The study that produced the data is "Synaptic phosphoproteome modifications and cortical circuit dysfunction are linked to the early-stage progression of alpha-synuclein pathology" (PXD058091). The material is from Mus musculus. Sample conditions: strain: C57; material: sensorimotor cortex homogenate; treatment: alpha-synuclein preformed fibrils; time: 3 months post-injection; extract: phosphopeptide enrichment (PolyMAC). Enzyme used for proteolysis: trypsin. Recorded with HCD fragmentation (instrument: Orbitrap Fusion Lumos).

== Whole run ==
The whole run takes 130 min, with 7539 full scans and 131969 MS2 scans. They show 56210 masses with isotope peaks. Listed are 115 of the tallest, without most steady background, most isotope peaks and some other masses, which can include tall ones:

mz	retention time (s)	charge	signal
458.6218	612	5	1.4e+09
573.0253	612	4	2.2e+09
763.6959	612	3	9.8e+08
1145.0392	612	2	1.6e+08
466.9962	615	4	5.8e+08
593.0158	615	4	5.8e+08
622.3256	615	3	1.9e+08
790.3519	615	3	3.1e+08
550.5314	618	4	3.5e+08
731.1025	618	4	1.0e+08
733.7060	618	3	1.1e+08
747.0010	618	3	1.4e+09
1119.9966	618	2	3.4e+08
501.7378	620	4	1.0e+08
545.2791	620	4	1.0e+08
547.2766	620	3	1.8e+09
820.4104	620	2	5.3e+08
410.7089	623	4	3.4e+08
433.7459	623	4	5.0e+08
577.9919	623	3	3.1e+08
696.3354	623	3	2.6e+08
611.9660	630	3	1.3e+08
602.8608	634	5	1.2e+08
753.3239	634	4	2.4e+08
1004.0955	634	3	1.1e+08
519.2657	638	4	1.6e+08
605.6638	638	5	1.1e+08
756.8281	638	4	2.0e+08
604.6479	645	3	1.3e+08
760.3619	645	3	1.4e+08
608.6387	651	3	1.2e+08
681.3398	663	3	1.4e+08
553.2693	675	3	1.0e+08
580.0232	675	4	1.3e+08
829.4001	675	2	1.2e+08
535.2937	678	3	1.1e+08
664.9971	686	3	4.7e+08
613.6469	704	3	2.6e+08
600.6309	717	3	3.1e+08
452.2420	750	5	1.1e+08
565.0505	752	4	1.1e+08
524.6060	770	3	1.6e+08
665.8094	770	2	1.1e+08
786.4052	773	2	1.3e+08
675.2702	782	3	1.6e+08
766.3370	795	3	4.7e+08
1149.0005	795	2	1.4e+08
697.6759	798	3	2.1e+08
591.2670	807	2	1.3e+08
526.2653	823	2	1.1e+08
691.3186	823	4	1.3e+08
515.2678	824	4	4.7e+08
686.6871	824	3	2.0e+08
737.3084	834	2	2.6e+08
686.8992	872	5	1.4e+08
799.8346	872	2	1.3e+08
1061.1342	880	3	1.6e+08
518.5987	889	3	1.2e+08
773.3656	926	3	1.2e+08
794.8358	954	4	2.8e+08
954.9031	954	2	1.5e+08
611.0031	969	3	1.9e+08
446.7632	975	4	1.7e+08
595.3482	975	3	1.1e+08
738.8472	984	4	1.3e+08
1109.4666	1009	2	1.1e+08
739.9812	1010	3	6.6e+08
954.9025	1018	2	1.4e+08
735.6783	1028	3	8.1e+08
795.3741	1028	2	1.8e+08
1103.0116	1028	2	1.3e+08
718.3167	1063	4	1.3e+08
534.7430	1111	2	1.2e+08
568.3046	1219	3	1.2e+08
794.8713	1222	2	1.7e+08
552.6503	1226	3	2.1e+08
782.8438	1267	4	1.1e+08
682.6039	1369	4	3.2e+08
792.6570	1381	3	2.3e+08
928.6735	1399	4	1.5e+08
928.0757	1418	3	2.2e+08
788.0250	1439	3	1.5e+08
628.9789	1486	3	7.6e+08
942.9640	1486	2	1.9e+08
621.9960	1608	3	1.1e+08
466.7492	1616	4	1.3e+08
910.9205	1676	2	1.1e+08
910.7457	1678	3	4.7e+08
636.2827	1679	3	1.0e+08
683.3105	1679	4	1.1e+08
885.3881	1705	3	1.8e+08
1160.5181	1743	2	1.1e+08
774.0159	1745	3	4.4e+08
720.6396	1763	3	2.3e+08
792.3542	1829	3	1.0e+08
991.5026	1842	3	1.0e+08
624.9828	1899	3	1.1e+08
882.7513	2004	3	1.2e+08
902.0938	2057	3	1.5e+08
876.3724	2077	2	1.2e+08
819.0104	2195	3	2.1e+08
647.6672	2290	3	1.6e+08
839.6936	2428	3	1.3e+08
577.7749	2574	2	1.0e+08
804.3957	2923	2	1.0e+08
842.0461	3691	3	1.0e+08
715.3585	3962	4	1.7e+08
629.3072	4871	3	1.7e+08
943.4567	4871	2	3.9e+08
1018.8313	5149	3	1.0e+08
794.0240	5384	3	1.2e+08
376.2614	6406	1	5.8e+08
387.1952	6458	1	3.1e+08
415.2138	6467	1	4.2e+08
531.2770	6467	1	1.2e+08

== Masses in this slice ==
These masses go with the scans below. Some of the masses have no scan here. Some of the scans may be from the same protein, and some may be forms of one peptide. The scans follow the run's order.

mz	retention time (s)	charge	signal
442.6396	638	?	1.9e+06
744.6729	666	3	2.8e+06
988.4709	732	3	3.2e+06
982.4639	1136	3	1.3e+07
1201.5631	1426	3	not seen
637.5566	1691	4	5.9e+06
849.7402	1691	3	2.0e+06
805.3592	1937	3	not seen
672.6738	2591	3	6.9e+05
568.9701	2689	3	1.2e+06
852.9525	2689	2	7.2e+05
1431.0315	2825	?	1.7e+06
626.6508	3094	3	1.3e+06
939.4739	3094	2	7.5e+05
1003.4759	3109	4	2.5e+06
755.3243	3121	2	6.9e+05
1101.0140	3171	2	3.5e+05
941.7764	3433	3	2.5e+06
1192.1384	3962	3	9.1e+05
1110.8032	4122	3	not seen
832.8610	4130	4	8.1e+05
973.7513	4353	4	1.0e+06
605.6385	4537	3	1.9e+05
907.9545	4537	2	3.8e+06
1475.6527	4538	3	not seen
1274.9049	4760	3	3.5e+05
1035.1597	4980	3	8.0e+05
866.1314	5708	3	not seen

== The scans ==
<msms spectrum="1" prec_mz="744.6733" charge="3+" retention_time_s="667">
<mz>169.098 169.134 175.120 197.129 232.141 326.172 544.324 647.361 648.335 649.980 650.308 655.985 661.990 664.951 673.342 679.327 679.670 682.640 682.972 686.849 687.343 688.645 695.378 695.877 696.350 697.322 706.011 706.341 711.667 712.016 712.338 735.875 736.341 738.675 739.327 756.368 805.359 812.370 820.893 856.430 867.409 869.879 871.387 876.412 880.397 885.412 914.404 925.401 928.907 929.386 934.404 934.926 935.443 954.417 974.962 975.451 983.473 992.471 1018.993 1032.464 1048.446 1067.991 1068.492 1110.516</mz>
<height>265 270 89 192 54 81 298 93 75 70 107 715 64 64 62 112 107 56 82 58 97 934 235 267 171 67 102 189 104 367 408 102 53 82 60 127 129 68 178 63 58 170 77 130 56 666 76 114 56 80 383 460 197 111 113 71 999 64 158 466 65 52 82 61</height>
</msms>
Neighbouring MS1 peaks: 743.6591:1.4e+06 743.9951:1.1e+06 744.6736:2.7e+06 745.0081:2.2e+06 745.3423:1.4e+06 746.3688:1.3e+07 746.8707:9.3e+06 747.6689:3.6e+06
Likeliest peptide: PAPVEESEARPDGEGS(+79.97)PSKGR, very high
Source protein: Breakpoint cluster region protein (Bcr, Q6PAJ1)
Fragment assignments: [(983.473, "y19-H3PO4 2+"), (688.645, "y19 3+"), (885.412, "y17-H3PO4 2+"), (1032.464, "y19 2+"), (934.404, "y17 2+"), (712.016, "prec-H3PO4 3+"), (544.324, "y5"), (169.134, "int PV-CO"), (169.098, "b2"), (197.129, "int PV"), (820.893, "y16-H3PO4 2+"), (869.879, "y16 2+"), (1018.993, "y20-H3PO4 2+"), (805.359, "y15 2+"), (756.368, "y15-H3PO4 2+"), (925.401, "y17-H2O 2+"), (954.417, "y9"), (175.120, "y1"), (738.675, "prec-H2O 3+"), (1068.492, "y20 2+ 13C"), (326.172, "int PVE"), (648.335, "y13-H3PO4 2+"), (697.322, "y13 2+"), (856.430, "y9-H3PO4"), (232.141, "y2"), (1067.991, "y20 2+")]

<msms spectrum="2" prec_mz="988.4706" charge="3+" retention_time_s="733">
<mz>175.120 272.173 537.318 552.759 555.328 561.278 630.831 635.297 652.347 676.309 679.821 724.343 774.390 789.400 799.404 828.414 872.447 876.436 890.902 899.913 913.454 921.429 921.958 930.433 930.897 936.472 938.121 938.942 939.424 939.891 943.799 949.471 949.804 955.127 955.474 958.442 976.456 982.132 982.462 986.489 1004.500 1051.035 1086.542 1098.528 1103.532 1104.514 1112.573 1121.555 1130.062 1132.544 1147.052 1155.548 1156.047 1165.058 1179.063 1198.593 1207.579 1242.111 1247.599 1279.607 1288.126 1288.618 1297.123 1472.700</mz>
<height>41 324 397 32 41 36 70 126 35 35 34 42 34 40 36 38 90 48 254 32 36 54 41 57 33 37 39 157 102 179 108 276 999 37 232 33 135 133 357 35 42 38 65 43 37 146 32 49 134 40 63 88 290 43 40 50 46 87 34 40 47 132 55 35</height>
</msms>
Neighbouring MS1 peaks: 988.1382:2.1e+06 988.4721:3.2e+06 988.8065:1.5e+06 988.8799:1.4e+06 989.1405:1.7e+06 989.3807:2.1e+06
Likeliest peptide: QGPVSHSATQQPVTADKQQSHDPVS(+79.97)PR as its M+1 isotope, very high
Source protein: WW domain-containing adapter protein with coiled-coil (Wac, Q924H7)
Fragment assignments: [(537.318, "y5-H3PO4"), (982.462, "prec-NH3 3+"), (272.173, "y2"), (1156.047, "b22-NH3 2+"), (955.474, "prec-H3PO4 3+"), (1104.514, "b11-NH3"), (976.456, "b10-NH3"), (1130.062, "y21-H3PO4 2+"), (982.132, "prec-H2O 3+"), (635.297, "y5"), (872.447, "y16-H3PO4 2+"), (1155.548, "b22-H2O 2+"), (1242.111, "y23-H3PO4 2+"), (630.831, "y11-H3PO4 2+"), (1086.542, "y20-H3PO4 2+"), (1297.123, "b25-H3PO4 2+"), (921.429, "y16 2+"), (1198.593, "y22-H3PO4 2+"), (1121.555, "b11"), (876.436, "y8-H3PO4"), (1098.528, "b21-NH3 2+"), (1004.500, "y9-H3PO4"), (921.958, "b18-H2O 2+"), (175.120, "y1"), (1179.063, "y21 2+"), (789.400, "y7-H3PO4"), (1132.544, "y10-H3PO4"), (1051.035, "y19-H3PO4 2+"), (1103.532, "b11-H2O"), (936.472, "y17-H3PO4 2+"), (561.278, "b11 2+"), (652.347, "y6-H3PO4"), (1472.700, "b15-NH3"), (676.309, "b7-NH3"), (986.489, "b19-NH3 2+"), (1247.599, "y22 2+"), (679.821, "y11 2+"), (774.390, "y14-H3PO4 2+"), (552.759, "b11-NH3 2+")]

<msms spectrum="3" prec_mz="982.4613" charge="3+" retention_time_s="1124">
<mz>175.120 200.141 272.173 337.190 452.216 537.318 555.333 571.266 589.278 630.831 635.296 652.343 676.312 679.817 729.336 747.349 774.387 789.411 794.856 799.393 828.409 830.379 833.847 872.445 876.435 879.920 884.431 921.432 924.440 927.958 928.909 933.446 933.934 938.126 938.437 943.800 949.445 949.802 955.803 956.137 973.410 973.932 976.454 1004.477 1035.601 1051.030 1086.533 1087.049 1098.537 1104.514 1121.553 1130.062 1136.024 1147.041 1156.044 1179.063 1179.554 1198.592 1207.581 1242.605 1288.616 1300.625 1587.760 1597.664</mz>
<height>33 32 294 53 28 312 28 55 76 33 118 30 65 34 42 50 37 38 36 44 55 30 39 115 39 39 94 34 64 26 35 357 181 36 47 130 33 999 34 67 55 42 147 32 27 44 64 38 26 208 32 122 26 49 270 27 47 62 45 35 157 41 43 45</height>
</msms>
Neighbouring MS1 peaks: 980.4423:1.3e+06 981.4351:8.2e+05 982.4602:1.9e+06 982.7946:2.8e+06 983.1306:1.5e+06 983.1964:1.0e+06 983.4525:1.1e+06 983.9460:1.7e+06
Likeliest peptide: (-17.03)-QGPVSHSATQQPVTADKQQSHDPVS(+79.97)PR, very high
Source protein: WW domain-containing adapter protein with coiled-coil (Wac, Q924H7)
Fragment assignments: [(949.802, "prec-H3PO4 3+"), (537.318, "y5-H3PO4"), (272.173, "y2"), (1156.044, "b22 2+"), (1104.514, "b11"), (1288.616, "b25-H3PO4 2+"), (976.454, "b10"), (1130.062, "y21-H3PO4 2+"), (635.296, "y5"), (872.445, "y16-H3PO4 2+"), (589.278, "b6"), (676.312, "b7"), (1198.592, "y22-H3PO4 2+"), (571.266, "b6-H2O"), (747.349, "b8"), (1147.041, "b22-H2O 2+"), (1179.554, "y21 2+ 13C"), (1051.030, "y19-H3PO4 2+"), (1587.760, "b16"), (729.336, "b8-H2O"), (1300.625, "b13"), (876.435, "y8-H3PO4"), (789.411, "y7-H3PO4"), (774.387, "y14-H3PO4 2+"), (921.432, "y16 2+"), (679.817, "y11 2+"), (630.831, "y11-H3PO4 2+"), (175.120, "y1"), (652.343, "y6-H3PO4"), (830.379, "b9-H2O"), (452.216, "b5"), (1179.063, "y21 2+"), (1098.537, "b21 2+")]

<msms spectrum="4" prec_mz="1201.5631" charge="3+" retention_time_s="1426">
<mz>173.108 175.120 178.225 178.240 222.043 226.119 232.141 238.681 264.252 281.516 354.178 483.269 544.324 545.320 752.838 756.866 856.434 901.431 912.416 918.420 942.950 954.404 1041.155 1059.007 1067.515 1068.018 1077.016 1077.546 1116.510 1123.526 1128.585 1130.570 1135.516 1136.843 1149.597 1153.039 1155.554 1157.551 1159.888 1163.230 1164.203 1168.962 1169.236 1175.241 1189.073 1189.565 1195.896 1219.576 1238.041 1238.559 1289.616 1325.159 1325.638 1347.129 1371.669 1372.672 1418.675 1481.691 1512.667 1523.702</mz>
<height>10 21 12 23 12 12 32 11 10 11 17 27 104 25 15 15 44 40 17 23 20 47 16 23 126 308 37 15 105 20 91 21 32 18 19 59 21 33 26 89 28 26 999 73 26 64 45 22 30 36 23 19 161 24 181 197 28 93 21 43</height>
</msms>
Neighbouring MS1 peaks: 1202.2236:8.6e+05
Compared with scan 1, this peptide measures about 1370.67 Da heavier. The peaks in common include that scan's y1, y2, y5 and y9.
Likeliest peptide: ASAPRPPPAPADGADPAPVEESEARPDGEGS(+79.97)PSKGR, low
Source protein: Breakpoint cluster region protein (Bcr, Q6PAJ1), if the peptide is right
Fragment assignments: [(1068.018, "y21-H3PO4 2+ 13C"), (1372.672, "b15 13C"), (1371.669, "b15"), (1067.515, "y21-H3PO4 2+"), (1116.510, "y21 2+"), (544.324, "y5"), (1128.585, "b12"), (1189.565, "y24-H3PO4 2+ 13C"), (954.404, "y9"), (1195.896, "prec-NH3 3+"), (856.434, "y9-H3PO4"), (232.141, "y2"), (1238.041, "y24 2+"), (483.269, "b5"), (1189.073, "y24-H3PO4 2+"), (545.320, "int PRPPP"), (175.120, "y1"), (752.838, "y14-H2O 2+")]

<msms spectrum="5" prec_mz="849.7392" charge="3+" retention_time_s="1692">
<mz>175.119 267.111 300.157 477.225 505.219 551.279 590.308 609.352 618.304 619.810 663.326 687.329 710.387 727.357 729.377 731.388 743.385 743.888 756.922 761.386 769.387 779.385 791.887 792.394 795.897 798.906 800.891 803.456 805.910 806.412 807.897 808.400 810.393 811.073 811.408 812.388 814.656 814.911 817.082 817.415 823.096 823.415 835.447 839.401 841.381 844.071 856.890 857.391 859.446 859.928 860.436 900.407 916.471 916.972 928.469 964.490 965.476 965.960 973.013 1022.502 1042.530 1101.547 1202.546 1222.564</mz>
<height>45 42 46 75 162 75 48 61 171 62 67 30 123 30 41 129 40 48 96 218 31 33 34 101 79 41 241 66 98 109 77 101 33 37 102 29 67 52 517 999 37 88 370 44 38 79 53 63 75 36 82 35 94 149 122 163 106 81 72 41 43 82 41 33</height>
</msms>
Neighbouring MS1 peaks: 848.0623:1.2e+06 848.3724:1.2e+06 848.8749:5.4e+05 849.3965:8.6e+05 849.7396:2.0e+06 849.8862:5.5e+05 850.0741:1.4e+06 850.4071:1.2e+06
Likeliest peptide: (-17.03)-QQQHLLQS(+79.97)PVSHHEPESPHLR, very high
Source protein: Brefeldin A-inhibited guanine nucleotide-exchange protein 1 (Arfgef1, G3X9K3)
Fragment assignments: [(817.415, "prec-H3PO4 3+ 13C"), (817.082, "prec-H3PO4 3+"), (835.447, "y7"), (761.386, "y13 2+"), (618.304, "b5"), (964.490, "y8"), (505.219, "b4"), (916.972, "y16-H3PO4 2+ 13C"), (731.388, "b6"), (928.469, "b8-H3PO4"), (808.400, "b14-H3PO4 2+ 13C"), (916.471, "y16-H3PO4 2+"), (1101.547, "y9"), (795.897, "y14-H3PO4 2+"), (844.071, "prec-NH3 3+"), (807.897, "b14-H3PO4 2+"), (477.225, "a4"), (551.279, "y9 2+"), (859.446, "b7"), (973.013, "y17-H3PO4 2+"), (663.326, "y11 2+"), (857.391, "b14 2+ 13C"), (619.810, "y10 2+"), (609.352, "y5"), (856.890, "b14 2+"), (590.308, "a5"), (175.119, "y1"), (267.111, "int HE"), (859.928, "y15-H3PO4 2+"), (900.407, "y15-NH3 2+"), (1222.564, "b10"), (687.329, "int PVSHHE"), (727.357, "y18 3+")]

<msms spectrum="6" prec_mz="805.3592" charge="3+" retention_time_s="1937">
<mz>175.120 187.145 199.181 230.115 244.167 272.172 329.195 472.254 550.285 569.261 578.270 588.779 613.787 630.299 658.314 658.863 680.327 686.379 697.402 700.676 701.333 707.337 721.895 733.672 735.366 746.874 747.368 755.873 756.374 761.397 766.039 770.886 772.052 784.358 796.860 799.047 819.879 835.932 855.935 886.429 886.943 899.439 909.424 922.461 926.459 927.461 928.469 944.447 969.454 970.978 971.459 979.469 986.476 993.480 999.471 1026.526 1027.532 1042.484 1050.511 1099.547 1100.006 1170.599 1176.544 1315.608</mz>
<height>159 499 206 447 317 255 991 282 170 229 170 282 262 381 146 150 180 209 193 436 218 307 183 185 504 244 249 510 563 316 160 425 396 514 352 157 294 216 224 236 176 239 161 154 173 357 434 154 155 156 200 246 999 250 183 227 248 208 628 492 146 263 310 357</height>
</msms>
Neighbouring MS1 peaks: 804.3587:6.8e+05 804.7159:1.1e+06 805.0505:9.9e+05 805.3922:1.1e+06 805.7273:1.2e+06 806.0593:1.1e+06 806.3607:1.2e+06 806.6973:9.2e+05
Likeliest peptide: TQESC(+57.02)GIAPLT(+79.97)PSQS(+79.97)PKPEAR, moderate or TQESC(+57.02)GIAPLT(+79.97)PS(+79.97)QSPKPEAR, very low
Positional isomers that this scan does not fully resolve.
Source protein: Heat shock 70 kDa protein 12B (Hspa12b, Q9CZJ2)
Fragment assignments (best match): [(784.358, "y13 2+"), (735.366, "y13-H3PO4 2+"), (230.115, "b2"), (770.886, "y14-H3PO4 2+"), (630.299, "y11-H3PO4 2+"), (1176.544, "y10"), (819.879, "y14 2+"), (472.254, "y4"), (588.779, "y10 2+"), (979.469, "y18-H3PO4 2+"), (855.935, "y16-H3PO4 2+"), (971.459, "b18-H3PO4 2+"), (697.402, "y6"), (175.120, "y1")]

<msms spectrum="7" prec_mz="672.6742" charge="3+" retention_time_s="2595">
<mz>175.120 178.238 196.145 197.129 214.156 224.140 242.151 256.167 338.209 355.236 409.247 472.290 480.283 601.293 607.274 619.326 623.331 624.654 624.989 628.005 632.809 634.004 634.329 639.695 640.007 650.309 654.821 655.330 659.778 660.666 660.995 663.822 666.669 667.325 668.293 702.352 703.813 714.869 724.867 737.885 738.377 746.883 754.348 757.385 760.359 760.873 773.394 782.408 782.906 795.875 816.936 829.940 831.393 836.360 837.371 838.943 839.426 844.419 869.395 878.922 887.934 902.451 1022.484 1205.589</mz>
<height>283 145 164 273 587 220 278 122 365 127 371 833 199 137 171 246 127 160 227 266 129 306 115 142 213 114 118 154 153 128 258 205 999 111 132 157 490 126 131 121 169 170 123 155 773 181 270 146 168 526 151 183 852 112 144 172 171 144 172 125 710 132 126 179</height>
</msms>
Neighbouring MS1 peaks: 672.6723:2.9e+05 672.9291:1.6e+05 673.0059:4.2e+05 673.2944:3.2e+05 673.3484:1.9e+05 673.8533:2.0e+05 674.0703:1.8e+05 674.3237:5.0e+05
Likeliest peptide: QLLAALAQSNHDTT(+79.97)PTVR, moderate or QLLAALAQSNHDT(+79.97)TPTVR, very low
Positional isomers that this scan does not fully resolve.
Source protein: Pannexin-2 (Panx2, Q6IMP4)
Fragment assignments (best match): [(666.669, "prec-H2O 3+"), (831.393, "y15 2+"), (472.290, "y4"), (760.359, "y13 2+"), (887.934, "y16 2+"), (214.156, "a2"), (795.875, "y14 2+"), (703.813, "y12 2+"), (409.247, "b4-NH3"), (338.209, "b3-NH3"), (175.120, "y1"), (242.151, "b2"), (224.140, "b2-H2O"), (640.007, "prec-H3PO4 3+"), (480.283, "b5-NH3"), (838.943, "y16-H3PO4 2+"), (869.395, "y7"), (746.883, "y14-H3PO4 2+"), (782.906, "y15-H3PO4 2+ 13C"), (659.778, "y11-NH3 2+"), (782.408, "y15-H3PO4 2+"), (668.293, "y11 2+"), (355.236, "b3"), (878.922, "y16-H2O 2+"), (754.348, "y6"), (256.167, "int LAA"), (654.821, "y12-H3PO4 2+")]

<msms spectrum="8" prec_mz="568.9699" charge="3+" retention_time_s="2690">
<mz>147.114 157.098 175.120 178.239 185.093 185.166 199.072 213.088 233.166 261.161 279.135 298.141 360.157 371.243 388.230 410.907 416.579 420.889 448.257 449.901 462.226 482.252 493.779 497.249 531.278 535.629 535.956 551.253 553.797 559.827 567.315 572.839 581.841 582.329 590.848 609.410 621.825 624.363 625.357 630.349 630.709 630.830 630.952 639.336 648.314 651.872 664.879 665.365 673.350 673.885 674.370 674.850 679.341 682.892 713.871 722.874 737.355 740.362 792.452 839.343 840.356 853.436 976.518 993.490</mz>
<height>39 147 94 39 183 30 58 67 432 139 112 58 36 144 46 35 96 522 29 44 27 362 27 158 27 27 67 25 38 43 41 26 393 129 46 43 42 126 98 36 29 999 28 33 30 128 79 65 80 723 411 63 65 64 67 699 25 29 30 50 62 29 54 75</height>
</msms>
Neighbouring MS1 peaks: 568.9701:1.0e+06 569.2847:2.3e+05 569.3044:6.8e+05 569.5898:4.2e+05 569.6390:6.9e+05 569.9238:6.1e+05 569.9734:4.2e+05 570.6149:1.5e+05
Likeliest peptide: LFPSPGLPTRTS(+79.97)PVR, high or LFPSPGLPTRT(+79.97)SPVR, very low or LFPSPGLPT(+79.97)RTSPVR, very low
Positional isomers that this scan does not fully resolve.
Source protein: Patatin-like phospholipase domain-containing protein 6 (Pnpla6, Q3TRM4)
Fragment assignments (best match): [(630.830, "y11 2+"), (673.885, "y13-H3PO4 2+"), (722.874, "y13 2+"), (233.166, "a2"), (581.841, "y11-H3PO4 2+"), (482.252, "y13 3+"), (185.093, "int PS"), (497.249, "y8 2+"), (157.098, "int PS-CO"), (371.243, "y3"), (261.161, "b2"), (625.357, "y12-H3PO4 2+"), (175.120, "y1"), (993.490, "y8"), (713.871, "y13-H2O 2+"), (449.901, "y12 3+"), (621.825, "y11-H2O 2+"), (553.797, "y9 2+"), (448.257, "y8-H3PO4 2+"), (531.278, "y14 3+")]

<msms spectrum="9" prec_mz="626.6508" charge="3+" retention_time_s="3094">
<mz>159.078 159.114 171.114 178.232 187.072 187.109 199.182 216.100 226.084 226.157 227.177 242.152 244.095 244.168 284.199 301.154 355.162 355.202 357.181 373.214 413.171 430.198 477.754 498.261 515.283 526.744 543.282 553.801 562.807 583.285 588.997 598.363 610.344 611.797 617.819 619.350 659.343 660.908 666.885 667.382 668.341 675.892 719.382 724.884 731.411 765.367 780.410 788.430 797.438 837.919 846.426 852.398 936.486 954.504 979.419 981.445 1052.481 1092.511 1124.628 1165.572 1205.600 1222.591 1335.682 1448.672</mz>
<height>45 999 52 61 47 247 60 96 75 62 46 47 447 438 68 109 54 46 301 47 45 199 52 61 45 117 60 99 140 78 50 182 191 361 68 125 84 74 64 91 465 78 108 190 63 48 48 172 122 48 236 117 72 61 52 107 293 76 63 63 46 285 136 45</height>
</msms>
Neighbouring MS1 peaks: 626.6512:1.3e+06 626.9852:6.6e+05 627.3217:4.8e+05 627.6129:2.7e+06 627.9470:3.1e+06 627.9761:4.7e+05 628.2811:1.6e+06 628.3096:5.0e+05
Likeliest peptide: SVNEILGLAESS(+79.97)PKEPK, very high
Source protein: Caspase activity and apoptosis inhibitor 1 (Caap1, Q8VDY9)
Fragment assignments: [(159.114, "a2"), (668.341, "y12 2+"), (244.095, "int NE"), (244.168, "y2"), (611.797, "y11 2+"), (357.181, "int NEI"), (1052.481, "y9"), (1222.591, "y11"), (187.109, "b2"), (846.426, "y15 2+"), (430.198, "b4"), (724.884, "y13 2+"), (598.363, "y5"), (562.807, "y11-H3PO4 2+"), (1335.682, "y12"), (619.350, "y12-H3PO4 2+"), (797.438, "y15-H3PO4 2+"), (526.744, "y9 2+"), (852.398, "y7"), (301.154, "b3"), (981.445, "y8"), (216.100, "int NE-CO"), (667.382, "y6-H3PO4"), (659.343, "y12-H2O 2+"), (675.892, "y13-H3PO4 2+"), (583.285, "y10 2+"), (226.084, "int NE-H2O"), (284.199, "int ILG"), (1165.572, "y10"), (226.157, "y2-H2O"), (954.504, "y9-H3PO4"), (543.282, "b5"), (199.182, "int IL-CO"), (171.114, "int LG"), (477.754, "y9-H3PO4 2+"), (837.919, "y15-NH3 2+"), (780.410, "y14-H2O 2+"), (765.367, "y6"), (242.152, "y4-H2O 2+"), (373.214, "y3"), (355.202, "y3-H2O"), (227.177, "int IL"), (413.171, "b4-NH3")]

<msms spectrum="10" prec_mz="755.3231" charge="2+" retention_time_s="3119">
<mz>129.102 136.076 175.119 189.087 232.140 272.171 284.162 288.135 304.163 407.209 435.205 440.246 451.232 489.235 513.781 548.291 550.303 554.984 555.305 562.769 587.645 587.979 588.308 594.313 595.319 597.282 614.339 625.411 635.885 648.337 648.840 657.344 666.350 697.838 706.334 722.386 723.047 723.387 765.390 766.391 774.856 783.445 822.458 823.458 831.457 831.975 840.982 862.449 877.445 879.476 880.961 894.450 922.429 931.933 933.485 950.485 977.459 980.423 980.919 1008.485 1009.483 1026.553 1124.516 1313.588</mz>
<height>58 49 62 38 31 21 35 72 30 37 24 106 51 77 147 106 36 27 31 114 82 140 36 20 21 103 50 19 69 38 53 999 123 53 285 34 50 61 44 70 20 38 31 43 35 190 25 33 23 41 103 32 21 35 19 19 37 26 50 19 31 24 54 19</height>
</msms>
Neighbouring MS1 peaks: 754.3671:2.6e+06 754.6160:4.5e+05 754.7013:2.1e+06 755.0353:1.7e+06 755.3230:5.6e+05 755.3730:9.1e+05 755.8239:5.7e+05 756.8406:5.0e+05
Likeliest peptide: AFS(+79.97)FPVS(+79.97)PERGR, very high
Source protein: Dapper homolog 3 (Dact3, Q0PHV7)
Fragment assignments: [(706.334, "prec-H3PO4 2+"), (513.781, "y9-H3PO4 2+"), (562.769, "y9 2+"), (440.246, "y8-H3PO4 2+"), (597.282, "y10-H3PO4 2+"), (489.235, "y8 2+"), (288.135, "b3-H3PO4"), (175.119, "y1"), (1124.516, "y9"), (614.339, "y5"), (879.476, "y8-H3PO4"), (977.459, "y8"), (232.140, "y2"), (435.205, "b4-H3PO4"), (1026.553, "y9-H3PO4")]

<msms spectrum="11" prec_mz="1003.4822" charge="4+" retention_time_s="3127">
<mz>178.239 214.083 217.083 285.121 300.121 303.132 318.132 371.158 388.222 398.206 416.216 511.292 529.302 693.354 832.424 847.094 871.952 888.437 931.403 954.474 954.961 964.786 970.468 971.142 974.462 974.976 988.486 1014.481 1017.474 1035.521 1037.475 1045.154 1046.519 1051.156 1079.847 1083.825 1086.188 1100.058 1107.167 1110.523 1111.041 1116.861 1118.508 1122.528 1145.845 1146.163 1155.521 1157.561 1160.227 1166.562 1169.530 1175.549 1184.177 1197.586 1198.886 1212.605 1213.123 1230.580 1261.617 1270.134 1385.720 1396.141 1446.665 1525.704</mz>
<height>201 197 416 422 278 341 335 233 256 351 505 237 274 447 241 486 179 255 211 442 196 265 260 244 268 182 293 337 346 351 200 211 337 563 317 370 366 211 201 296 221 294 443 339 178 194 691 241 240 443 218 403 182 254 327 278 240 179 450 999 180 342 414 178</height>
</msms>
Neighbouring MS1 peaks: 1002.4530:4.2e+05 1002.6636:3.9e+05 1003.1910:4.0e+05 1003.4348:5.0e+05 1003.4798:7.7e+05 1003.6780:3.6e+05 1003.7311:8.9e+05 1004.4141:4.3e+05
Likeliest peptide: SGSALLQSQS(+79.97)STEDPKDEPTELKQDSEDLATHSSALK as its M+1 isotope, very low or SGSALLQS(+79.97)QSSTEDPKDEPTELKQDSEDLATHSSALK as its M+1 isotope, very low or SGSALLQSQSST(+79.97)EDPKDEPTELKQDSEDLATHSSALK as its M+1 isotope, very low or SGSALLQSQSS(+79.97)TEDPKDEPTELKQDSEDLATHSSALK as its M+1 isotope, very low
Positional isomers that this scan does not fully resolve.
Source protein: E3 ubiquitin-protein ligase BRE1A (Rnf20, Q5DTM8)
Fragment assignments (best match): [(1270.134, "y23 2+"), (416.216, "b5"), (847.094, "y23 3+"), (1261.617, "y23-NH3 2+"), (1118.508, "y30 3+"), (285.121, "b4-H2O"), (398.206, "b5-H2O"), (1035.521, "y19 2+"), (303.132, "b4"), (318.132, "int STE"), (1198.886, "y32 3+"), (1212.605, "y22-H2O 2+"), (300.121, "int STE-H2O"), (529.302, "b6"), (388.222, "a5"), (1157.561, "y21 2+"), (511.292, "b6-H2O"), (1100.058, "y20 2+"), (214.083, "b3-H2O"), (871.952, "y16 2+")]

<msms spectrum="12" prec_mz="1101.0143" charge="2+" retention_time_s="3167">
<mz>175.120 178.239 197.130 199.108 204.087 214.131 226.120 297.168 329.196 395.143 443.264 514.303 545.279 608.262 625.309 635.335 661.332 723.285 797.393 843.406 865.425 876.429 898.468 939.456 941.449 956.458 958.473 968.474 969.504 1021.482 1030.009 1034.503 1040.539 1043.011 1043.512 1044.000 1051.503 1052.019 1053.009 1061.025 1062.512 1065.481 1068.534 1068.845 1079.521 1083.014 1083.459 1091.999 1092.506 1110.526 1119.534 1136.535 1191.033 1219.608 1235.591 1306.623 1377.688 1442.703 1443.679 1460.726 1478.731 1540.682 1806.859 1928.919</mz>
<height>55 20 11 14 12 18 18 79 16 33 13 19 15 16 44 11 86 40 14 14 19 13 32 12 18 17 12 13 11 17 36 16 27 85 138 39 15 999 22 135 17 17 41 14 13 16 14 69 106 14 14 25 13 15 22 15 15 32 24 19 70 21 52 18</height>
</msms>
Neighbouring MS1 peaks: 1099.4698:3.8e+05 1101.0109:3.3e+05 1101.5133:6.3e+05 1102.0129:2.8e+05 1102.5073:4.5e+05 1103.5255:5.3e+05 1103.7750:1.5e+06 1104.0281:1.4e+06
Likeliest peptide: RGT(+79.97)GGVDTAAVGGVFDVSNADR, very high
Source protein: Creatine kinase B-type (Ckb, Q04447)
Fragment assignments: [(1052.019, "prec-H3PO4 2+"), (1092.506, "prec-NH3 2+"), (661.332, "y6"), (297.168, "b3-H3PO4"), (1478.731, "y15"), (1091.999, "prec-H2O 2+"), (175.120, "y1"), (1806.859, "y19"), (625.309, "b7-H3PO4"), (723.285, "b7"), (395.143, "b3"), (1442.703, "b16-H3PO4"), (1136.535, "y11"), (1235.591, "y12"), (1540.682, "b16"), (1460.726, "y15-H2O"), (1928.919, "b21-H3PO4"), (214.131, "b2"), (1065.481, "b11"), (608.262, "b6"), (1306.623, "y13"), (1377.688, "y14"), (797.393, "y16 2+"), (1079.521, "y10")]

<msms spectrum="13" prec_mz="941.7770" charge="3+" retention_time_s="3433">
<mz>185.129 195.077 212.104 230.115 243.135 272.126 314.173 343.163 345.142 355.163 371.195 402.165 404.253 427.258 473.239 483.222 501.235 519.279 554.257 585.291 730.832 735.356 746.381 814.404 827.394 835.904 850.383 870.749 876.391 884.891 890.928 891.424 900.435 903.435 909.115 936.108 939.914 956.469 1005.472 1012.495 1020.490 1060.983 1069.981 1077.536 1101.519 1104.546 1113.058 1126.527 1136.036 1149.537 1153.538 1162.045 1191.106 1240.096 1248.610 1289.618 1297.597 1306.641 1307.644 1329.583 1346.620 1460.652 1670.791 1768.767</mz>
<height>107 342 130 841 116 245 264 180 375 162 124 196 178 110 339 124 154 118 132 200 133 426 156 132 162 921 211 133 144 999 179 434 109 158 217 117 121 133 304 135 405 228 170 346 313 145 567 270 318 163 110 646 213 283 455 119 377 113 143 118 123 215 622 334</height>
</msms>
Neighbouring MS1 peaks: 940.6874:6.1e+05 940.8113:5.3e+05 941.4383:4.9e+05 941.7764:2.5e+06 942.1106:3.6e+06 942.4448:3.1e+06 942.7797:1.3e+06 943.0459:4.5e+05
Likeliest peptide: TQDGVALEIQPLNS(+79.97)QEGLDSEDKEK, very high
Source protein: Plasma membrane calcium-transporting ATPase 4 (Atp2b4, Q6Q477)
Fragment assignments: [(884.891, "y15 2+"), (835.904, "y15-H3PO4 2+"), (230.115, "b2"), (1162.045, "y20 2+"), (1670.791, "y15-H3PO4"), (1113.058, "y20-H3PO4 2+"), (1248.610, "y23-H3PO4 2+"), (735.356, "y6"), (1020.490, "y9"), (1297.597, "y23 2+"), (345.142, "b3"), (1077.536, "y19-H3PO4 2+"), (473.239, "a5"), (1768.767, "y15"), (1005.472, "y17 2+"), (1240.096, "y22 2+"), (1126.527, "y19 2+"), (314.173, "int ALE"), (272.126, "int DGV"), (1060.983, "y18-H2O 2+"), (909.115, "prec-H3PO4 3+"), (1460.652, "y13-H3PO4"), (1191.106, "y22-H3PO4 2+"), (850.383, "y7"), (402.165, "b4"), (343.163, "int DGVA"), (404.253, "y3"), (1069.981, "y18 2+"), (1149.537, "y10"), (501.235, "b5"), (956.469, "y17-H3PO4 2+"), (730.832, "y13-H3PO4 2+"), (814.404, "b8"), (554.257, "b6-H2O"), (212.104, "b2-H2O"), (371.195, "int EIQ"), (483.222, "b5-H2O"), (1346.620, "y12-H3PO4"), (939.914, "y16-H2O 2+"), (519.279, "y4"), (243.135, "int LE"), (427.258, "int ALEI"), (1153.538, "y20-NH3 2+"), (185.129, "int AL")]

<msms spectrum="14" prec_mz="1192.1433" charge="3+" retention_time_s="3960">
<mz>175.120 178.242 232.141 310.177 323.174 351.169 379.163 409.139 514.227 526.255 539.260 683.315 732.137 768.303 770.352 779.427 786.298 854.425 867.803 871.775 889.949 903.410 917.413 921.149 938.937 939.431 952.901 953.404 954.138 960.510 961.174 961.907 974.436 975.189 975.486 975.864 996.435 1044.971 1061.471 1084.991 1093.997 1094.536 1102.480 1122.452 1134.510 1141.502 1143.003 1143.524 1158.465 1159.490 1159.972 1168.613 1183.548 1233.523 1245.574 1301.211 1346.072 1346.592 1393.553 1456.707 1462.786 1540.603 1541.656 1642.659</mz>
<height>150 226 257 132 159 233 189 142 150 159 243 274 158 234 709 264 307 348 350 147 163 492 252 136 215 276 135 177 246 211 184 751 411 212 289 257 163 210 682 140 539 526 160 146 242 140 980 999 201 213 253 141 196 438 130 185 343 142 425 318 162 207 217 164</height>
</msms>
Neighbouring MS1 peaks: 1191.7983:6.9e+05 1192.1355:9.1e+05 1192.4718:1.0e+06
Likeliest peptide: SSGFYEDPSSTGGPDS(+79.97)PPSTFC(+57.02)GDSGFSGSGSYGR as its M+1 isotope, moderate
Source protein: Dapper homolog 3 (Dact3, Q0PHV7), if the peptide is right
Fragment assignments: [(961.907, "y19 2+"), (770.352, "y8"), (1061.471, "y11"), (1233.523, "y13"), (1393.553, "y14"), (974.436, "y10"), (786.298, "b7"), (683.315, "y7"), (232.141, "y2"), (917.413, "y9"), (539.260, "y5"), (351.169, "a4"), (1159.490, "y24-H3PO4 2+"), (1158.465, "b11"), (379.163, "b4"), (953.404, "y19-H2O 2+ 13C"), (175.120, "y1"), (952.901, "y19-H2O 2+")]

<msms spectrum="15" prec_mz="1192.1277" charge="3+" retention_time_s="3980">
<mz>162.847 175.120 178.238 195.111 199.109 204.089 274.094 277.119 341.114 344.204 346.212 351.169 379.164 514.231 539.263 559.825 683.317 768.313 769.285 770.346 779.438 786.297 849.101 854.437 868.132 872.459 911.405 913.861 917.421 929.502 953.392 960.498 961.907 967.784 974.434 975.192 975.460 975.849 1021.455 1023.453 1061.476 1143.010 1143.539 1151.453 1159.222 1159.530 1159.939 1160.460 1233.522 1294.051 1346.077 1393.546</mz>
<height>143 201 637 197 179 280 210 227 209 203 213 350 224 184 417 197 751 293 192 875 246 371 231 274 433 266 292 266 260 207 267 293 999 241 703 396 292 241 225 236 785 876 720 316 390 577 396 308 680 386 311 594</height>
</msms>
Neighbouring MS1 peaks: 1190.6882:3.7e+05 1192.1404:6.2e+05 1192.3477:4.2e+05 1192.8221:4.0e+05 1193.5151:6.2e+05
Likeliest peptide: SSGFYEDPSSTGGPDS(+79.97)PPSTFC(+57.02)GDSGFSGSGSYGR as its M+1 isotope, moderate or SSGFYEDPSS(+79.97)TGGPDSPPSTFC(+57.02)GDSGFSGSGSYGR as its M+1 isotope, very low or SSGFYEDPS(+79.97)STGGPDSPPSTFC(+57.02)GDSGFSGSGSYGR as its M+1 isotope, very low
Positional isomers that this scan does not fully resolve.
Source protein: Dapper homolog 3 (Dact3, Q0PHV7)
Fragment assignments (best match): [(961.907, "y19 2+"), (770.346, "y8"), (1061.476, "y11"), (683.317, "y7"), (974.434, "y10"), (1233.522, "y13"), (1393.546, "y14"), (539.263, "y5"), (786.297, "b7"), (351.169, "a4"), (1151.453, "y22 2+"), (953.392, "y19-NH3 2+"), (917.421, "y9"), (379.164, "b4"), (175.120, "y1")]

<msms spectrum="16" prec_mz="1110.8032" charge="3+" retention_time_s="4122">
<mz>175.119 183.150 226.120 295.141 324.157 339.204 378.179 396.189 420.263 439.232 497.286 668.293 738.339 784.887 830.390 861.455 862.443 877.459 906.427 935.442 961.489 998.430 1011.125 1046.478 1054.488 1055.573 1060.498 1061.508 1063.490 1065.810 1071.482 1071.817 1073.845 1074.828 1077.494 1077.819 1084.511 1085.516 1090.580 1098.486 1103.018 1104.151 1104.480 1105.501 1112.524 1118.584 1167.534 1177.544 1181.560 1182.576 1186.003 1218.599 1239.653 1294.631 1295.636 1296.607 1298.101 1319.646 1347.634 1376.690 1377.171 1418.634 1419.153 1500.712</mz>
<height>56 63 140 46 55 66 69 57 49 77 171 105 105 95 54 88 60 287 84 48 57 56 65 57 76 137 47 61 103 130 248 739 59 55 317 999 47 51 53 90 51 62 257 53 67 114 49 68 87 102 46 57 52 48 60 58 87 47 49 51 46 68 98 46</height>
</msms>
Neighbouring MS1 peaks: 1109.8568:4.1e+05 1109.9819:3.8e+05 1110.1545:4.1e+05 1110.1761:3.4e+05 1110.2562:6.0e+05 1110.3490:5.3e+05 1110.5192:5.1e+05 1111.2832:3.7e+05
Likeliest peptide: EAGHGS(+79.97)DKEDISRDTEGMDEIDLAEMELR as its M+2 isotope, very low or EAGHGSDKEDIS(+79.97)RDTEGMDEIDLAEMELR as its M+2 isotope, very low or EAGHGSDKEDISRDT(+79.97)EGMDEIDLAEMELR as its M+2 isotope, very low
Positional isomers that this scan does not fully resolve.
Source protein: Plasma membrane calcium-transporting ATPase 4 (Atp2b4, Q6Q477), if the peptide is right
Fragment assignments (best match): [(1077.819, "prec-H3PO4 3+ 13C"), (1077.494, "prec-H3PO4 3+"), (1104.480, "prec-NH3 3+"), (861.455, "y7"), (1298.101, "y22 2+"), (1418.634, "y25-H3PO4 2+"), (1104.151, "prec-H2O 3+"), (1046.478, "y18-H2O 2+"), (1218.599, "y10"), (175.119, "y1"), (1103.018, "y19-H2O 2+")]

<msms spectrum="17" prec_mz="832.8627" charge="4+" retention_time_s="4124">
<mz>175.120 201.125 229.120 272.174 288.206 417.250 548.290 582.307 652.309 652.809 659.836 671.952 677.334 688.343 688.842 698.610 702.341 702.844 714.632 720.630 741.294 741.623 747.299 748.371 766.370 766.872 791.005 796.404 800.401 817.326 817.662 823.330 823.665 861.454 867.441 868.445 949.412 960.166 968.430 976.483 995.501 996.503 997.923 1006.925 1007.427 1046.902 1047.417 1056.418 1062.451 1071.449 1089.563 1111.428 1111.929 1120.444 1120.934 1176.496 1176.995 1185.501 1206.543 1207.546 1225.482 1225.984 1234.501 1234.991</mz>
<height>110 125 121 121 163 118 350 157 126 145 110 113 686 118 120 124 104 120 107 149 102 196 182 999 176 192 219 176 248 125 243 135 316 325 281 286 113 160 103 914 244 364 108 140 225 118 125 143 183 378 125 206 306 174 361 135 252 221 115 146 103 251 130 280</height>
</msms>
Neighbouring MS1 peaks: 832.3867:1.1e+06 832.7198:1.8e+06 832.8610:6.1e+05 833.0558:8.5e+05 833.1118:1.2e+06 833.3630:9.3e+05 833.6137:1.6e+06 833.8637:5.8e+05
Likeliest peptide: EAGHGS(+79.97)DKEDISRDTEGMDEIDLAEMELR, moderate or EAGHGSDKEDIS(+79.97)RDTEGMDEIDLAEMELR, very low or EAGHGSDKEDISRDT(+79.97)EGMDEIDLAEMELR, very low
Positional isomers that this scan does not fully resolve.
Source protein: Plasma membrane calcium-transporting ATPase 4 (Atp2b4, Q6Q477)
Fragment assignments (best match): [(748.371, "y6"), (976.483, "y8"), (677.334, "y5"), (1071.449, "b20-H3PO4 2+"), (548.290, "y4"), (861.454, "y7"), (823.665, "b22 3+ 13C"), (1111.929, "b20-NH3 2+"), (1225.984, "b22-NH3 2+"), (1007.427, "b19-H3PO4 2+ 13C"), (1185.501, "b22-H3PO4 2+"), (1111.428, "b20-H2O 2+"), (747.299, "b20 3+"), (1120.444, "b20 2+"), (288.206, "y2"), (1006.925, "b19-H3PO4 2+"), (823.330, "b22 3+"), (1234.501, "b22 2+"), (1089.563, "y9"), (201.125, "int IS"), (229.120, "int DI"), (1046.902, "b19-H2O 2+"), (417.250, "y3"), (949.412, "b18-H3PO4 2+"), (175.120, "y1"), (1225.482, "b22-H2O 2+")]

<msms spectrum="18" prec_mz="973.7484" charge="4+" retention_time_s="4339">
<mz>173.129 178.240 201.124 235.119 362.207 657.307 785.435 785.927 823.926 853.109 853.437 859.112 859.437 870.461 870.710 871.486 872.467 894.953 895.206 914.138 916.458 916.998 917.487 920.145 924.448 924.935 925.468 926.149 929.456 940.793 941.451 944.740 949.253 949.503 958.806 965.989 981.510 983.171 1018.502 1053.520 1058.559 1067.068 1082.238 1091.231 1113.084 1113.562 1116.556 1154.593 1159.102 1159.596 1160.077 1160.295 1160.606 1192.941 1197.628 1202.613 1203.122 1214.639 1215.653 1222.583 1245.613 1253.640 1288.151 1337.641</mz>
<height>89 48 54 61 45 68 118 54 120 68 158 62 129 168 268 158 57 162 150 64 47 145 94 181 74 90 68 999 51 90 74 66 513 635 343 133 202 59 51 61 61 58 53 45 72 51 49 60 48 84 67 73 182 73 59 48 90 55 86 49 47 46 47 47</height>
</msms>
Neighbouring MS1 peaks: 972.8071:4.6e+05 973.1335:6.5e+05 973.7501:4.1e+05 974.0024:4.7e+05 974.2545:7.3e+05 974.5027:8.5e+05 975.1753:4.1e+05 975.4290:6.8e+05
Likeliest peptide: TTIPHALLTWRPTSGEAEPPS(+79.97)PSAVSEKPLDAISQK, high
Source protein: Brefeldin A-inhibited guanine nucleotide-exchange protein 1 (Arfgef1, G3X9K3)
Fragment assignments: [(949.503, "prec-H3PO4 4+ 13C"), (949.253, "prec-H3PO4 4+"), (981.510, "b18 2+"), (1160.606, "y32 3+"), (894.953, "y33 4+"), (871.486, "y8"), (895.206, "y33 4+ 13C"), (916.998, "b17 2+"), (965.989, "y18 2+"), (785.435, "y15 2+"), (1215.653, "y11"), (1192.941, "y33 3+"), (1113.084, "b21-H3PO4 2+"), (1053.520, "y29 3+"), (1197.628, "y11-H2O"), (872.467, "b16-H2O 2+"), (1245.613, "b23-NH3 2+"), (1091.231, "y30 3+"), (362.207, "y3")]

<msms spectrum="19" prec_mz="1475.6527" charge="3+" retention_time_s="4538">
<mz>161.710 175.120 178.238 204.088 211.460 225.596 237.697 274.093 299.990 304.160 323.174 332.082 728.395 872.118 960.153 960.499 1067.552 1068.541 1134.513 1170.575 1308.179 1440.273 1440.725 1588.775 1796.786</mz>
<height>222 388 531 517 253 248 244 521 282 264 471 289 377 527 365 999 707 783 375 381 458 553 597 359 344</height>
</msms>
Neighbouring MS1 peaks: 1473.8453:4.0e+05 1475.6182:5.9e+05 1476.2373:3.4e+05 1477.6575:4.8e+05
Likeliest peptide: unknown

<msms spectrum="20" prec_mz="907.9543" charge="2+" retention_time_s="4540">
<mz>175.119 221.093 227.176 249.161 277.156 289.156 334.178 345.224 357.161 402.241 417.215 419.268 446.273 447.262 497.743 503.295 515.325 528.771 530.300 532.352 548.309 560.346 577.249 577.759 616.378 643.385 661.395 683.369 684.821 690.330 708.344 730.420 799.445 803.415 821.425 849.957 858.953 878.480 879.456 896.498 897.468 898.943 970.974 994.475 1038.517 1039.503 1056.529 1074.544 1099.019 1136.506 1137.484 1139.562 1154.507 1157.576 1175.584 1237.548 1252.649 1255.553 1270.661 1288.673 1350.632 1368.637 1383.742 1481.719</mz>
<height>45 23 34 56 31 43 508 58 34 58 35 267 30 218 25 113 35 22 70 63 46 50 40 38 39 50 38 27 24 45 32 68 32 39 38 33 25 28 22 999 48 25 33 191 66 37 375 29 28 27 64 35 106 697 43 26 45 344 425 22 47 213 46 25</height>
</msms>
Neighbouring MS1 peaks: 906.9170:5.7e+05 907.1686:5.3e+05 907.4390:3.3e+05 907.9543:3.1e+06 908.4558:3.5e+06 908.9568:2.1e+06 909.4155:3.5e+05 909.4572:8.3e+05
Likeliest peptide: LGYILTC(+57.02)PS(+79.97)NLGTGLR, very high
Source protein: Creatine kinase B-type (Ckb, Q04447) (or a close relative)
Fragment assignments: [(896.498, "y9-H3PO4"), (1157.576, "y11-H3PO4"), (334.178, "b3"), (1270.661, "y12-H3PO4"), (1056.529, "y10-H3PO4"), (1255.553, "y11"), (419.268, "a4"), (447.262, "b4"), (1368.637, "y12"), (994.475, "y9"), (503.295, "y5"), (1154.507, "y10"), (730.420, "y7"), (1137.484, "y10-NH3"), (532.352, "a5"), (345.224, "y3"), (249.161, "int YI-CO"), (560.346, "b5"), (643.385, "b6-H2O"), (1350.632, "y12-H2O"), (1383.742, "y13-H3PO4"), (175.119, "y1"), (803.415, "b7-H2O"), (616.378, "y6"), (661.395, "b6"), (577.759, "y10 2+"), (821.425, "b7"), (227.176, "int IL"), (799.445, "y8-H3PO4"), (277.156, "int YI"), (446.273, "y4"), (1136.506, "y10-H2O"), (1237.548, "y11-H2O"), (858.953, "prec-H3PO4 2+"), (1481.719, "y13"), (497.743, "y9 2+"), (898.943, "prec-H2O 2+"), (684.821, "y12 2+"), (221.093, "int GY"), (528.771, "y10-H3PO4 2+")]

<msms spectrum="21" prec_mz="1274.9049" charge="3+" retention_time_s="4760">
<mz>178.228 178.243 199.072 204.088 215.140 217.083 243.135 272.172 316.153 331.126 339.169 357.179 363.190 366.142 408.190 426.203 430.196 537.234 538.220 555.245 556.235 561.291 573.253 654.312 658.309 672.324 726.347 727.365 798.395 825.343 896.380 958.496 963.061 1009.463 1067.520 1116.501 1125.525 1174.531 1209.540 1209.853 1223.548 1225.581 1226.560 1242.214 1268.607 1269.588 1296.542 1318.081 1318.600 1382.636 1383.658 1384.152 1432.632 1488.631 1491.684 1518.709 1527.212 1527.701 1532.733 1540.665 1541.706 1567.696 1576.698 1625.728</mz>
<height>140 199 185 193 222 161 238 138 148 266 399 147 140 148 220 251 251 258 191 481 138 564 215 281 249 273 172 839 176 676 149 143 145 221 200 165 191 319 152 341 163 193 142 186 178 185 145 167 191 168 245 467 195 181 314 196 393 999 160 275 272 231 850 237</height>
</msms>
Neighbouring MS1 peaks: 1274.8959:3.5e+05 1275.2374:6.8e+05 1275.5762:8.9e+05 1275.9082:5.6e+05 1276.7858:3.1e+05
Likeliest peptide: ELNSEVASETESTVDSEFSRPQFEDLAPS(+79.97)PTSEK, high
Source protein: Dystrobrevin alpha (Dtna, Q9D2N4)
Fragment assignments: [(1527.701, "y28-H3PO4 2+ 13C"), (727.365, "y7-H3PO4"), (825.343, "y7"), (561.291, "y5"), (555.245, "b5-H2O"), (1384.152, "y25-H3PO4 2+ 13C"), (339.169, "b3-H2O"), (1527.212, "y28-H3PO4 2+"), (1491.684, "y27-H3PO4 2+"), (654.312, "b6-H2O"), (1540.665, "y27 2+"), (672.324, "b6"), (331.126, "int NSE"), (426.203, "b4-H2O"), (430.196, "int NSEV"), (1383.658, "y25-H3PO4 2+"), (243.135, "b2"), (1625.728, "y14"), (215.140, "a2"), (1009.463, "y9"), (573.253, "b5"), (1067.520, "y19-H3PO4 2+"), (1432.632, "y25 2+"), (199.072, "int SE-H2O"), (1488.631, "y26-NH3 2+"), (1268.607, "y23-H3PO4 2+"), (798.395, "y8-H3PO4"), (1116.501, "y19 2+"), (1223.548, "y21 2+"), (217.083, "int SE"), (896.380, "y8"), (316.153, "int SEV"), (357.179, "b3"), (363.190, "y3")]

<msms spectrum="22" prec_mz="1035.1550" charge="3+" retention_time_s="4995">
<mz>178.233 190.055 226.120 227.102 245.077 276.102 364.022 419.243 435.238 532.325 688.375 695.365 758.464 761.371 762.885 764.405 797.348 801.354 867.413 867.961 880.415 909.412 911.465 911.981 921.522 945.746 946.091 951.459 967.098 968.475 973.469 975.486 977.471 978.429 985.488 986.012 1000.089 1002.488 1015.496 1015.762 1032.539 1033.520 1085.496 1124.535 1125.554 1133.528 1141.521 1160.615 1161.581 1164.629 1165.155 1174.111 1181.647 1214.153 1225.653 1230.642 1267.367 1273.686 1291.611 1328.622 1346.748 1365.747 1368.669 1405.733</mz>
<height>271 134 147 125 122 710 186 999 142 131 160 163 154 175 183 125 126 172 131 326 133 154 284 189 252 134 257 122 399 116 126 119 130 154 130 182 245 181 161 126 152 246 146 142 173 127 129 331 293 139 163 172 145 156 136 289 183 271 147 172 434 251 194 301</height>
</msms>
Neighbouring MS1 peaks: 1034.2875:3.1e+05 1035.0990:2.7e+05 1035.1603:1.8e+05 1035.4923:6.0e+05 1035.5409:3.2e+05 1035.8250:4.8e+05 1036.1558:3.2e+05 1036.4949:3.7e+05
Likeliest peptide: unassigned

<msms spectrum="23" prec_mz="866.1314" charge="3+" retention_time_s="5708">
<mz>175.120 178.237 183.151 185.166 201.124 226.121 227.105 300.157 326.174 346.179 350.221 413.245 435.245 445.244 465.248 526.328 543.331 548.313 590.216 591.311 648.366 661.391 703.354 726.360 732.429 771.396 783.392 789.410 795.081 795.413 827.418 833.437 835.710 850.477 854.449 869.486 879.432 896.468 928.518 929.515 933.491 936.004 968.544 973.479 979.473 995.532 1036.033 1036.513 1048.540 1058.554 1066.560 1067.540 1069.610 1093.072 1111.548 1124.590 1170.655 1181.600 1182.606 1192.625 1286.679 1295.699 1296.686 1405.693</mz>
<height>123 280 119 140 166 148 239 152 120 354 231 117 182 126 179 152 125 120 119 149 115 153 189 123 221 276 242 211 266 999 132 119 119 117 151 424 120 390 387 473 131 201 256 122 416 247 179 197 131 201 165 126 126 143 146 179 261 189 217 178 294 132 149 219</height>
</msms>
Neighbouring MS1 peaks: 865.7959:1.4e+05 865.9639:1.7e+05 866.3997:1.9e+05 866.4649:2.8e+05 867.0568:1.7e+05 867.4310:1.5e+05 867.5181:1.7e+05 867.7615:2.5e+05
Likeliest peptide: VIHDNFGIVEGLMTTVHAITATQK as its M+1 isotope, high
Source protein: Glyceraldehyde-3-phosphate dehydrogenase (Gapdh, P16858)
Fragment assignments: [(795.413, "y22 3+ 13C"), (869.486, "y8"), (896.468, "b8"), (346.179, "int LMT"), (795.081, "y22 3+"), (1170.655, "y11"), (968.544, "y9"), (995.532, "b9"), (783.392, "b7"), (350.221, "b3"), (732.429, "y7"), (1182.606, "b11 13C"), (1181.600, "b11"), (435.245, "y8 2+"), (1124.590, "b10"), (465.248, "b4"), (1066.560, "b20-NH3 2+"), (661.391, "y6"), (300.157, "int EGL"), (591.311, "b11 2+"), (185.166, "a2"), (1069.610, "y10"), (726.360, "b6"), (879.432, "b8-NH3"), (548.313, "y5"), (850.477, "y16 2+")]

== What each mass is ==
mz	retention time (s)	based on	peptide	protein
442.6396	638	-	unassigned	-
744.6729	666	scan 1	PAPVEESEARPDGEGS(+79.97)PSKGR	Bcr
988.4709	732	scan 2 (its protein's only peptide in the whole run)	QGPVSHSATQQPVTADKQQSHDPVS(+79.97)PR as its M+1 isotope	Wac (rests on one peptide)
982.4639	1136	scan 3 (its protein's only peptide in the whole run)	(-17.03)-QGPVSHSATQQPVTADKQQSHDPVS(+79.97)PR	Wac (rests on one peptide)
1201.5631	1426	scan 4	ASAPRPPPAPADGADPAPVEESEARPDGEGS(+79.97)PSKGR (uncertain)	Bcr, if the peptide is right
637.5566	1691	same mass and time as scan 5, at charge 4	(-17.03)-QQQHLLQS(+79.97)PVSHHEPESPHLR	Arfgef1
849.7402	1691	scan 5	(-17.03)-QQQHLLQS(+79.97)PVSHHEPESPHLR	Arfgef1
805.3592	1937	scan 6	TQESC(+57.02)GIAPLT(+79.97)PSQS(+79.97)PKPEAR (site uncertain)	Hspa12b
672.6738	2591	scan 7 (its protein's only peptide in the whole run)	QLLAALAQSNHDTT(+79.97)PTVR (site uncertain)	Panx2 (rests on one peptide)
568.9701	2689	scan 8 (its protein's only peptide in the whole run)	LFPSPGLPTRTS(+79.97)PVR (site uncertain)	Pnpla6 (rests on one peptide)
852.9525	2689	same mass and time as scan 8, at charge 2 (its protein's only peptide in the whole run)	LFPSPGLPTRTS(+79.97)PVR (site uncertain)	Pnpla6 (rests on one peptide)
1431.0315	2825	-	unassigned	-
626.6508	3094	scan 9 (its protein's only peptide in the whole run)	SVNEILGLAESS(+79.97)PKEPK	Caap1 (rests on one peptide)
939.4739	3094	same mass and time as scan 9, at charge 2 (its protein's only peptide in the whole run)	SVNEILGLAESS(+79.97)PKEPK	Caap1 (rests on one peptide)
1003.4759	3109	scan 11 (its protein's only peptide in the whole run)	SGSALLQSQS(+79.97)STEDPKDEPTELKQDSEDLATHSSALK as its M+1 isotope (site uncertain)	Rnf20 (rests on one peptide)
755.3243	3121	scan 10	AFS(+79.97)FPVS(+79.97)PERGR	Dact3
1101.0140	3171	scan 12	RGT(+79.97)GGVDTAAVGGVFDVSNADR	Ckb
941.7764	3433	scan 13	TQDGVALEIQPLNS(+79.97)QEGLDSEDKEK	Atp2b4
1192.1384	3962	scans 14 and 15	SSGFYEDPSSTGGPDS(+79.97)PPSTFC(+57.02)GDSGFSGSGSYGR as its M+1 isotope (uncertain)	Dact3, if the peptide is right
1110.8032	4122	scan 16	EAGHGS(+79.97)DKEDISRDTEGMDEIDLAEMELR as its M+2 isotope (only a guess)	Atp2b4, if the peptide is right
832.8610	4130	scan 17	EAGHGS(+79.97)DKEDISRDTEGMDEIDLAEMELR (site uncertain)	Atp2b4
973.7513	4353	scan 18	TTIPHALLTWRPTSGEAEPPS(+79.97)PSAVSEKPLDAISQK	Arfgef1
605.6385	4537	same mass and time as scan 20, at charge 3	LGYILTC(+57.02)PS(+79.97)NLGTGLR	Ckb (or a close relative)
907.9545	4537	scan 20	LGYILTC(+57.02)PS(+79.97)NLGTGLR	Ckb (or a close relative)
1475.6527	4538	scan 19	unassigned	-
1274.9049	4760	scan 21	ELNSEVASETESTVDSEFSRPQFEDLAPS(+79.97)PTSEK	Dtna
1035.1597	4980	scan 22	unassigned	-
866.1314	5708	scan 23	VIHDNFGIVEGLMTTVHAITATQK as its M+1 isotope	Gapdh

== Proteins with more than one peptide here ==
- Scans 5 and 18: 2 peptides of Brefeldin A-inhibited guanine nucleotide-exchange protein 1 (Arfgef1, G3X9K3). These scans cover residues 227-247 and 1530-1565 of its 1846 residues.
- Scans 10 and 15: 2 peptides of Dapper homolog 3 (Dact3, Q0PHV7). These scans cover residues 4-15 and 114-148 of its 610 residues. Scan 14 may belong here too.
- Scans 12 and 20: 2 peptides of Creatine kinase B-type (Ckb, Q04447). These scans cover residues 277-292 and 320-341 of its 381 residues. 1 of the peptides could also come from a close relative.
- Scans 13 and 17: 2 peptides of Plasma membrane calcium-transporting ATPase 4 (Atp2b4, Q6Q477). These scans cover residues 316-340 and 1060-1088 of its 1205 residues. Scan 16 may belong here too.